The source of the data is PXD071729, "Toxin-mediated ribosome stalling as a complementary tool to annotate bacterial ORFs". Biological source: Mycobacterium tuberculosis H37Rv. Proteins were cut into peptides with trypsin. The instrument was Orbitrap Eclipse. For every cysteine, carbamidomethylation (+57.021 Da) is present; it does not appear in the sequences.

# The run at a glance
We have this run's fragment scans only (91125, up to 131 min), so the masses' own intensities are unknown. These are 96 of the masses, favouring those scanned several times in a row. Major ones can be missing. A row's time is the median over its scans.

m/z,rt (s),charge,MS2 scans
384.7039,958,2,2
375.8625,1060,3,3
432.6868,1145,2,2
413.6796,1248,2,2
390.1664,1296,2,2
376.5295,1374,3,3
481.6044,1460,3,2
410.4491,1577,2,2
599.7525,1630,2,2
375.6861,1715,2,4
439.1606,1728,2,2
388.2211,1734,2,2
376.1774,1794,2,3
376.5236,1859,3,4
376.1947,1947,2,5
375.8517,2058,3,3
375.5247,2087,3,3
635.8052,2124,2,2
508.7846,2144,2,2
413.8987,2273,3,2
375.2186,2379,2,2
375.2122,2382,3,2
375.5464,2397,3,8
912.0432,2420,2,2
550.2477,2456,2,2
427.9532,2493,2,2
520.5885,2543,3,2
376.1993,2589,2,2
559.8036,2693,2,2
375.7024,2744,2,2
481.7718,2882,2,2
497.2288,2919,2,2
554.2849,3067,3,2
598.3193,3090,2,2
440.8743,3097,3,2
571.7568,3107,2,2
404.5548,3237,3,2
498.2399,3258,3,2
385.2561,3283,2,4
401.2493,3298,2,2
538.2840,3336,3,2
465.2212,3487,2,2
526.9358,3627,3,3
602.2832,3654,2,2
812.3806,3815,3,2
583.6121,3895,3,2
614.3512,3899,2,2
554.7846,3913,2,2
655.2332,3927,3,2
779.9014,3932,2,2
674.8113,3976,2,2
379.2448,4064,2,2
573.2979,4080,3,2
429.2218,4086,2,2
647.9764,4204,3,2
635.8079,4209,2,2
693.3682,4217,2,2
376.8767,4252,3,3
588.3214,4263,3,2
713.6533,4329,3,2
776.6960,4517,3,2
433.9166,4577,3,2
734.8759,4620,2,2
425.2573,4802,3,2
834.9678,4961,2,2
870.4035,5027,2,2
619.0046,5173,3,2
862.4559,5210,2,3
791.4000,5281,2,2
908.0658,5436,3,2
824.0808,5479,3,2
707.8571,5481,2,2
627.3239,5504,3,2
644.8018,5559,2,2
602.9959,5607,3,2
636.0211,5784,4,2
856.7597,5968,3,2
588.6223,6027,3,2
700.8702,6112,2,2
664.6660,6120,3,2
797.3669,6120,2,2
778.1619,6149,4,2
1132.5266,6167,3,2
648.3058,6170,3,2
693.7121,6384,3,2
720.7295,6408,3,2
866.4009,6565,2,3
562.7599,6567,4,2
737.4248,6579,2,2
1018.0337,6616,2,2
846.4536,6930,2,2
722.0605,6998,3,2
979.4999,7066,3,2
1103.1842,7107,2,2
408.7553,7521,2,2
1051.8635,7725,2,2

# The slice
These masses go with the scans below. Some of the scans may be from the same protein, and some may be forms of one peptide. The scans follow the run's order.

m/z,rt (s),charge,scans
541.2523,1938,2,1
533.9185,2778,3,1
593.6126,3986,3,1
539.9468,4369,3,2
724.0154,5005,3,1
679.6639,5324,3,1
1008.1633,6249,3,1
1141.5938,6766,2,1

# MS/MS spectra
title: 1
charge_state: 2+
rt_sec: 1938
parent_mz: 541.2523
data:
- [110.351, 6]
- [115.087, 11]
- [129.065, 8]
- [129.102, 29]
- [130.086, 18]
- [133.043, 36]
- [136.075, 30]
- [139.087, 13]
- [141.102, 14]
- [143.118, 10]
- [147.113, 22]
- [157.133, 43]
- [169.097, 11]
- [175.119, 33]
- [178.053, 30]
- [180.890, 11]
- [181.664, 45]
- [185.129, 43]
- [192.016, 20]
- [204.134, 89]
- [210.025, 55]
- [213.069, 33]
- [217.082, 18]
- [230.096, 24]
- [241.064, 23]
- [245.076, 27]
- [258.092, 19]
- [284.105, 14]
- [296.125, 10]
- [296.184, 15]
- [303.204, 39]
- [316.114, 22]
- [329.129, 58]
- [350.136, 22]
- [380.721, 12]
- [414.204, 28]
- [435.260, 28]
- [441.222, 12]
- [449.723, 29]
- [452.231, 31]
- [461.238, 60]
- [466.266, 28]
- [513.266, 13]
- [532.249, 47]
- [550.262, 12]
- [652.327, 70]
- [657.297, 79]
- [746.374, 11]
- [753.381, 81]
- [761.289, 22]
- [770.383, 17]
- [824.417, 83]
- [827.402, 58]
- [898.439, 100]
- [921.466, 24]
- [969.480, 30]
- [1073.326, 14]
Possible peptides:
#1 CPATGEYVGK (confident, 99%)
From: Probable aldehyde dehydrogenase (Rv0223c, I6X8S7)
Fragment ions:
129.102,y1-H2O+
130.086,y1-NH3+
133.043,a1+
136.075,immonium Y
141.102,int PA-CO
147.113,y1+
169.097,int PA
204.134,y2+
230.096,a2+
258.092,b2+
303.204,y3+
329.129,b3+
350.136,int GEY
452.231,y9-H2O++
461.238,y9++
466.266,y4+
532.249,p-H2O++
652.327,y6+
753.381,y7+
761.289,b7-H2O+
824.417,y8+
921.466,y9+
Likely interfering peptide: LAAGISEHER (2+, m/z 541.78): y1+ 175.119, b2+ 185.129, y3+ 441.222, y5+ 657.297, y6+ 770.383, y7+ 827.402, y8+ 898.439, y9+ 969.480

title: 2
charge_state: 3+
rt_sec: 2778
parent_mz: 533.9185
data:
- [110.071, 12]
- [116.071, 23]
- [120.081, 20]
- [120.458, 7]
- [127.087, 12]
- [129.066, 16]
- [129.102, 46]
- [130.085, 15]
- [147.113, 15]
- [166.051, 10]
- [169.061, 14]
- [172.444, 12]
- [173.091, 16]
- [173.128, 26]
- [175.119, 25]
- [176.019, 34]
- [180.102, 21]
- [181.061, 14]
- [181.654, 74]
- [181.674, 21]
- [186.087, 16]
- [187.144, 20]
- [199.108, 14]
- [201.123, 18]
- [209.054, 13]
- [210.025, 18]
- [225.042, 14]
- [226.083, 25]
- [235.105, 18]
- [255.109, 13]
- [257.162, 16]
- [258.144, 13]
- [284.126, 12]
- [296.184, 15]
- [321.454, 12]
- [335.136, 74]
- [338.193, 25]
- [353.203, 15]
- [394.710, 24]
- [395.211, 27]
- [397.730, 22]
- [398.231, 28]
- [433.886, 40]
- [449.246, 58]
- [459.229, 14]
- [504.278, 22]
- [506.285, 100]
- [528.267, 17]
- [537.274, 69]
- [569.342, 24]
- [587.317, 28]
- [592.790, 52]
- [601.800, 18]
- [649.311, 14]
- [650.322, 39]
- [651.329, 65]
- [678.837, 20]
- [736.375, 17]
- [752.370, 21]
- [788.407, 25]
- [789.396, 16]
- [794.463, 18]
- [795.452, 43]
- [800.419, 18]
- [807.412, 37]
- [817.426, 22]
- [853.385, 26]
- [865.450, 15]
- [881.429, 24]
Possible peptides:
#1 ENGPEGVEHFTQQK (confident, 99%)
From: Probable aldehyde dehydrogenase (Rv0223c, I6X8S7)
Fragment ions:
110.071,immonium H
120.081,immonium F
129.102,y1-H2O+
130.085,y1-NH3+
147.113,y1+
226.083,b2-H2O+
257.162,y2-H2O+
258.144,y2-NH3+
284.126,int GPE
394.710,y6++
433.886,y11+++
459.229,y7++
504.278,y4+
528.267,y9-H2O++
537.274,y9++
592.790,y10-H2O++
601.800,y10++
650.322,y11++
678.837,y12++
788.407,y6+

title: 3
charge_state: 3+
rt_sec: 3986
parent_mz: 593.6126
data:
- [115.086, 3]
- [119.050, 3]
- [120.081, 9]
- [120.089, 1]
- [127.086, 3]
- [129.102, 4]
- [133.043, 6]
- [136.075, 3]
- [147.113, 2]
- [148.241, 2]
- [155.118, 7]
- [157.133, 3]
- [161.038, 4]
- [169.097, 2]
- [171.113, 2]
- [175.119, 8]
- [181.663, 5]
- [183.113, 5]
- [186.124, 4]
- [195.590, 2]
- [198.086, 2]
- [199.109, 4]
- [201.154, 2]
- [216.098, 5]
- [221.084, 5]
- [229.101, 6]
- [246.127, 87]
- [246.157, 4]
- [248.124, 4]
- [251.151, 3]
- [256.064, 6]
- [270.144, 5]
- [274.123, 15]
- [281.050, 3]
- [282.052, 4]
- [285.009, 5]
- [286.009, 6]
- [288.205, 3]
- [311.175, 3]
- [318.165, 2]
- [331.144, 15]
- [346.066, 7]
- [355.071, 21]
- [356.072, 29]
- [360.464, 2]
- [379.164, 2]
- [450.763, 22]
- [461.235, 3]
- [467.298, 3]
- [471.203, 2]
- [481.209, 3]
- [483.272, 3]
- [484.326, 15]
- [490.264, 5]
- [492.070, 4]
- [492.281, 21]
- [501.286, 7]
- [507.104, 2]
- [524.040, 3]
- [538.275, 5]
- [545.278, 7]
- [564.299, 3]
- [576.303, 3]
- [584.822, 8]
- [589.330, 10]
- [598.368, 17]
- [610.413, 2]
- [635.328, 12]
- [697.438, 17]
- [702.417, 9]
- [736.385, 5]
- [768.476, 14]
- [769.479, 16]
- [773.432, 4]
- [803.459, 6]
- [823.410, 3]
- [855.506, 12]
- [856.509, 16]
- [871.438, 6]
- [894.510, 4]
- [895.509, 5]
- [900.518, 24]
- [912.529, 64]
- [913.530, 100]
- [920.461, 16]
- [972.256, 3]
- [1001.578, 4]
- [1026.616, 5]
Possible peptides:
#1 AAFDNGPWPSTPPHER (fairly confident, 90%)
From: Probable aldehyde dehydrogenase (Rv0223c, I6X8S7)
Fragment ions:
115.086,a2+
120.081,immonium F
175.119,y1+
318.165,y5++
538.275,y4+
635.328,y5+
736.385,y6+
823.410,y7+
920.461,y8+
Likely interfering peptide: CLGSAVNPVLR (2+, m/z 593.32): b2+ 274.123, y2+ 288.205, b3+ 331.144, y4+ 484.326, y5+ 598.368, y6+ 697.438, y7+ 768.476, y8+ 855.506, y9+ 912.529

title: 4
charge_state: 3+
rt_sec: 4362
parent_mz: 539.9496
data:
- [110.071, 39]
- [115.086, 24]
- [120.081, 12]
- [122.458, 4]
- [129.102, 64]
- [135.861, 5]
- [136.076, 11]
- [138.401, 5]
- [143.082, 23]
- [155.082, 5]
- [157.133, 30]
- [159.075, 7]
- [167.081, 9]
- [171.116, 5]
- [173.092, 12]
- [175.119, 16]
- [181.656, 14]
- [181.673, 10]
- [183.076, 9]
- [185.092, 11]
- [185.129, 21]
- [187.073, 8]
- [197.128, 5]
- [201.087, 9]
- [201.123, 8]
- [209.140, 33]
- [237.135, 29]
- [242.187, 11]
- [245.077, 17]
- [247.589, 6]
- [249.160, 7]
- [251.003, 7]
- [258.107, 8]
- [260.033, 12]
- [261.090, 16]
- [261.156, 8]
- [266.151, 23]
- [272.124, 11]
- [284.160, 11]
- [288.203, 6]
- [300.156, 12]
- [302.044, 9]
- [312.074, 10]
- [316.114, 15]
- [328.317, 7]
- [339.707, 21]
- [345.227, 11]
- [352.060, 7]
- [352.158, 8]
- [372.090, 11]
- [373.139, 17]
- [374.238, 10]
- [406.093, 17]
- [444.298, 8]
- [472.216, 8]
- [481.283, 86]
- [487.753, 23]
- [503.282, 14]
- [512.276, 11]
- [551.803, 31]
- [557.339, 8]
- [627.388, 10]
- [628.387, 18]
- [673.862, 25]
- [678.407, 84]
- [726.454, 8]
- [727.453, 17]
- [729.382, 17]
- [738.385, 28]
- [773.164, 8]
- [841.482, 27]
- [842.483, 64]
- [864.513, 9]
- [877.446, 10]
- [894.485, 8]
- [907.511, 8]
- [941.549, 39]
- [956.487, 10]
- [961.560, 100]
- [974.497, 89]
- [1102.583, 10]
Possible peptides:
#1 AAEMLKPCTLELGGK (confident, 99%)
From: Probable aldehyde dehydrogenase (Rv0223c, I6X8S7)
Fragment ions:
115.086,a2+
129.102,y1-H2O+
143.082,b2+
261.156,y3+
272.124,b3+
374.238,y4+
487.753,y9++
503.282,y5+
551.803,y10++
673.862,y12++
729.382,y13-H2O++
738.385,y13++
877.446,y8+
956.487,y9-H2O+
974.497,y9+
1102.583,y10+
Likely interfering peptide: LADEAGVPSVPHVIGR (3+, m/z 539.63): y1+ 175.119, b2+ 185.129, b3+ 300.156, y3+ 345.227, y6+ 678.407, y9+ 961.560

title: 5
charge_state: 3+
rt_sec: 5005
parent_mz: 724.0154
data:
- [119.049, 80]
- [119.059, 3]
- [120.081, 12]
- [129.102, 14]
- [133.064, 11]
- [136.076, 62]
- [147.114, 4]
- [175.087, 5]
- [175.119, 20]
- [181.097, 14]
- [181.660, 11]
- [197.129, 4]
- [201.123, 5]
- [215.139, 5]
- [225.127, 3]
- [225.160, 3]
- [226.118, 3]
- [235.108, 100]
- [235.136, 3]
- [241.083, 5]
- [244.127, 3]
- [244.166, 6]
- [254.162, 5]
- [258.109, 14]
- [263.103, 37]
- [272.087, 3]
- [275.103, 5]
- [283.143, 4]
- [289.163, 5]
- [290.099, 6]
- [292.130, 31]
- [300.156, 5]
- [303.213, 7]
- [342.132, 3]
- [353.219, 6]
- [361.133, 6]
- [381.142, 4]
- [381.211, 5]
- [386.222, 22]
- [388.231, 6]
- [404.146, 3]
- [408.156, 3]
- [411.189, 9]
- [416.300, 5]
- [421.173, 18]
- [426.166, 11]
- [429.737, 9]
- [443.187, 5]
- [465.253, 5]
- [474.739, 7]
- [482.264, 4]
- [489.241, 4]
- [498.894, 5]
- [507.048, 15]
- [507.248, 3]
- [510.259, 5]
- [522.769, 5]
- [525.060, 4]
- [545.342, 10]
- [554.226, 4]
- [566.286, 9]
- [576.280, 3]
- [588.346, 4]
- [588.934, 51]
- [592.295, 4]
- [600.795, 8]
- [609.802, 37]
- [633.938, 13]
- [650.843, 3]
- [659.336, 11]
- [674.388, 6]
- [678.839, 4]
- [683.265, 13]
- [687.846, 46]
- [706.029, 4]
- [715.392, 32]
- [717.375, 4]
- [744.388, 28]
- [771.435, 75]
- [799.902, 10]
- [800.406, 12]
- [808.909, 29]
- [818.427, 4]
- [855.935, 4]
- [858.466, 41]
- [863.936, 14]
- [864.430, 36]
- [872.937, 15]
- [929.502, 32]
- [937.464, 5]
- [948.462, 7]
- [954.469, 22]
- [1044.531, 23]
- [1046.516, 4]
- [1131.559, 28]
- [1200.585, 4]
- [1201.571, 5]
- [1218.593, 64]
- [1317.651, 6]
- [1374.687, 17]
Possible peptides:
#1 DFYQELGVSSDASPEEIKR (confident, 99%)
From: Chaperone protein DnaJ 1 (dnaJ1, P9WNV9)
Fragment ions:
120.081,immonium F
136.076,immonium Y
175.119,y1+
226.118,int GVS-H2O
235.108,a2+
244.127,int GVS
258.109,int QE
263.103,b2+
272.087,int SSD-H2O
290.099,int SSD
292.130,int YQ
300.156,int ELG
303.213,y2+
361.133,int SSDA
386.222,y6++
408.156,b3-H2O+
416.300,y3+
421.173,int YQE
426.166,b3+
429.737,y7++
465.253,y8++
522.769,y9++
545.342,y4+
554.226,b4+
566.286,y10++
600.795,y11-H2O++
609.802,y11++
659.336,y12++
674.388,y5+
678.839,y13-H2O++
683.265,b5+
687.846,y13++
744.388,y14++
771.435,y6+
799.902,y15-H2O++
800.406,y15-H2O++ iso1
808.909,y15++
858.466,y7+
863.936,y16-H2O++
864.430,y16-NH3++
872.937,y16++
929.502,y8+
954.469,y17++
1044.531,y9+
1131.559,y10+
1200.585,y11-H2O+
1201.571,y11-NH3+
1218.593,y11+
1317.651,y12+
1374.687,y13+

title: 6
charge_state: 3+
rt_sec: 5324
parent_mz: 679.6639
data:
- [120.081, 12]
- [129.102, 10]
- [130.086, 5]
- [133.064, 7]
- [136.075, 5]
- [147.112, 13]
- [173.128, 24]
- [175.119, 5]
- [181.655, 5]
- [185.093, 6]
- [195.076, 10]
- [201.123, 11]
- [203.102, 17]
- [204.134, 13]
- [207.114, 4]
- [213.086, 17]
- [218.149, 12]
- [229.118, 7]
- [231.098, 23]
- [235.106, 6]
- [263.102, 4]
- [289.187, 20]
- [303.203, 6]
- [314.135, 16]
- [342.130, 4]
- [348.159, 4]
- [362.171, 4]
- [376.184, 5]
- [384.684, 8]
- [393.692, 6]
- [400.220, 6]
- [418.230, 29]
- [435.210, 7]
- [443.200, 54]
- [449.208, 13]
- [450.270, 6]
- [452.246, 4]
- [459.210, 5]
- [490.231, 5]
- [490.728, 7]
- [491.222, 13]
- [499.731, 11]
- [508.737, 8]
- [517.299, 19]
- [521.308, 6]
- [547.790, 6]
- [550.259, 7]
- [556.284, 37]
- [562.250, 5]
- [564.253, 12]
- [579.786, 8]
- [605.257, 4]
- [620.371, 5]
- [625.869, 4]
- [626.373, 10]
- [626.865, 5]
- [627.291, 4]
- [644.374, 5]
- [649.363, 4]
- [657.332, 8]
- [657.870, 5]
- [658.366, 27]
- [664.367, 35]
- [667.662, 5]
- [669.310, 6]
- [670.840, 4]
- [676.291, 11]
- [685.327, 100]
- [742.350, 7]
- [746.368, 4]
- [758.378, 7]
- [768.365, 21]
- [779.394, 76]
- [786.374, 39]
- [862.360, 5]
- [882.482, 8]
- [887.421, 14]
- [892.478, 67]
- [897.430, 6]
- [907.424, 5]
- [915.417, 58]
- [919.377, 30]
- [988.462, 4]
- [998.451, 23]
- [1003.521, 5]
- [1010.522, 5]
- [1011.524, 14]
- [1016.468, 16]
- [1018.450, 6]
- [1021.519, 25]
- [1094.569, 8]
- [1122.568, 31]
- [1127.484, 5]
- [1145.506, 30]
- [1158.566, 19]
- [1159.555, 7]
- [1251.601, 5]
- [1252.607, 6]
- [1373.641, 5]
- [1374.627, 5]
Possible peptides:
#1 RGNDLETETELDFVEAAK (confident, 99%)
From: Chaperone protein DnaJ 1 (dnaJ1, P9WNV9)
Fragment ions:
120.081,immonium F
129.102,y1-H2O+
130.086,y1-NH3+
147.112,y1+
201.123,y2-NH3+
203.102,int ET-CO
213.086,int ET-H2O
218.149,y2+
229.118,int DL
231.098,int ET
263.102,int DF
289.187,y3+
362.171,int DFV
376.184,int LDF
384.684,b7-H2O++
393.692,b7++
400.220,y4-H2O+
418.230,y4+
443.200,b4+
449.208,b8-H2O++
459.210,int DLET
499.731,b9-H2O++
508.737,b9++
517.299,y5+
556.284,b5+
564.253,b10-H2O++
657.332,a6+
664.367,y6+
685.327,b6+
758.378,a7+
768.365,b7-H2O+
779.394,y7+
786.374,b7+
887.421,a8+
892.478,y8+
915.417,b8+
998.451,b9-H2O+
1016.468,b9+
1021.519,y9+
1122.568,y10+
1145.506,b10+
1251.601,y11+
1252.607,y11+ iso1
Likely interfering peptide: AYVETVDELVGGEADDAER (3+, m/z 679.98): y1+ 175.119, b2+ 235.106, y5+ 605.257, y6+ 676.291, y9+ 919.377, y10+ 1018.450

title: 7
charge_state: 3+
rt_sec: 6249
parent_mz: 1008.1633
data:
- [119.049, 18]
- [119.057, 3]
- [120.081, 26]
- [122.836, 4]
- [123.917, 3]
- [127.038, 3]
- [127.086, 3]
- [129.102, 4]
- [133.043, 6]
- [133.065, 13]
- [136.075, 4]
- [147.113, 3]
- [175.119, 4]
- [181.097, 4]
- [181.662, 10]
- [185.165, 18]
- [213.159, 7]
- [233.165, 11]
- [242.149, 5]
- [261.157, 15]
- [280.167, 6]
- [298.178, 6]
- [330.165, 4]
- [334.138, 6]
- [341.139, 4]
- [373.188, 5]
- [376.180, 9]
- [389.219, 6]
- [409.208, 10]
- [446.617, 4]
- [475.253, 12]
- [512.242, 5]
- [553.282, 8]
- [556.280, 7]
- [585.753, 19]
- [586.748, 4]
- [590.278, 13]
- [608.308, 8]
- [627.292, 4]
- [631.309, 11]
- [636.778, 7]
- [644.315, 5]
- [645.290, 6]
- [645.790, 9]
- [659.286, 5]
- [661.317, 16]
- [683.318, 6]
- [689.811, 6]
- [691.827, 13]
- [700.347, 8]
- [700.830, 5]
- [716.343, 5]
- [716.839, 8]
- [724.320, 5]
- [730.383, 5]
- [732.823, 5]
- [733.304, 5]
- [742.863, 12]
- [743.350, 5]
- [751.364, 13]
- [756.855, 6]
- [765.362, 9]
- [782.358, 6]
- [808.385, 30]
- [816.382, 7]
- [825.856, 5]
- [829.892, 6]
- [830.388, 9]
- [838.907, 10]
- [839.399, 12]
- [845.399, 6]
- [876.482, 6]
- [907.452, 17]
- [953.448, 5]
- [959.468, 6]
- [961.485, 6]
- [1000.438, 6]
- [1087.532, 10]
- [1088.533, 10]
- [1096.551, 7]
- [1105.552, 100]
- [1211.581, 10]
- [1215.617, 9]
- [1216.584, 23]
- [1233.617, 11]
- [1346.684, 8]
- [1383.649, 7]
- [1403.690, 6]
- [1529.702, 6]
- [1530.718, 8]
Possible peptides:
#1 LVCGGGRPEGLDNGFFIQPTVFADVDNK (confident, 99%)
From: Probable aldehyde dehydrogenase (Rv0223c, I6X8S7)
Fragment ions:
120.081,immonium F
129.102,y1-H2O+
133.043,immonium C(cam)
147.113,y1+
185.165,a2+
213.159,b2+
242.149,int IQ
261.157,y2+
280.167,int PTV-H2O
298.178,int PTV
334.138,int FAD
373.188,b3+
376.180,y3+
389.219,int FIQ
475.253,y4+
553.282,y10++
590.278,y5+
608.308,y11-H2O++
631.309,int PTVFAD
661.317,y6+
683.318,b7-NH3+
691.827,b14++
700.347,b7+
756.855,b15-NH3++
765.362,b15++
808.385,y7+
829.892,b16-H2O++
830.388,b16-NH3++
838.907,b16++
907.452,y8+
959.468,b18++
1087.532,y10-H2O+
1088.533,y10-NH3+
1096.551,b11+
1105.552,y10+
1211.581,b12+
1215.617,y11-H2O+
1216.584,y11-NH3+
1233.617,y11+
1346.684,y12+
1529.702,b15+
1530.718,b15+ iso1

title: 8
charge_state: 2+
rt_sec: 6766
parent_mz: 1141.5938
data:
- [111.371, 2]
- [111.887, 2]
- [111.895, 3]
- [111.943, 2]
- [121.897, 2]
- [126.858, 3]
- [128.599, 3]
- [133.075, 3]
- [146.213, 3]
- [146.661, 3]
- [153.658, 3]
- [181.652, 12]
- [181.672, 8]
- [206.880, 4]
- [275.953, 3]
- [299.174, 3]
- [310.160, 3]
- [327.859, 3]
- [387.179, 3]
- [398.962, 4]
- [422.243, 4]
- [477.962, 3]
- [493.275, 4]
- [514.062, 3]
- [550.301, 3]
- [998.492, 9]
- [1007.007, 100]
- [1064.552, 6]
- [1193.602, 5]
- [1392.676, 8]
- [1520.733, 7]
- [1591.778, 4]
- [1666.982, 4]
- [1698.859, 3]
Possible peptides:
#1 VAVPPNLAGAAQEALEAYAAAER (fairly confident, 90%)
From: Chaperone protein DnaJ 1 (dnaJ1, P9WNV9)
Fragment ions:
299.174,int NLA
422.243,int PPNL
493.275,int PPNLA
550.301,int PPNLAG
998.492,y20-NH3++
1007.007,y20++
1064.552,y10+
1193.602,y11+
1392.676,y13+
1520.733,y15+
1591.778,y16+

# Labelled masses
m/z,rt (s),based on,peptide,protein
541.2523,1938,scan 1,CPATGEYVGK,Probable aldehyde dehydrogenase (I6X8S7)
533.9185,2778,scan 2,ENGPEGVEHFTQQK,Probable aldehyde dehydrogenase (I6X8S7)
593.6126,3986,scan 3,AAFDNGPWPSTPPHER,Probable aldehyde dehydrogenase (I6X8S7)
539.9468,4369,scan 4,AAEMLKPCTLELGGK,Probable aldehyde dehydrogenase (I6X8S7)
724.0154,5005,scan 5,DFYQELGVSSDASPEEIKR,dnaJ1
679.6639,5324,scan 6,RGNDLETETELDFVEAAK,dnaJ1
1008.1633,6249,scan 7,LVCGGGRPEGLDNGFFIQPTVFADVDNK,Probable aldehyde dehydrogenase (I6X8S7)
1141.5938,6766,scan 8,VAVPPNLAGAAQEALEAYAAAER,dnaJ1

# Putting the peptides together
- Scans 1, 2, 3, 4 and 7: 5 peptides of Probable aldehyde dehydrogenase (Rv0223c, I6X8S7). These scans cover residues 30-39, 57-72, 244-258, 353-380 and 463-476 of its 487 residues.
- Scans 5, 6 and 8: 3 peptides of Chaperone protein DnaJ 1 (dnaJ1, P9WNV9). These scans cover residues 10-28, 146-163 and 359-381 of its 395 residues.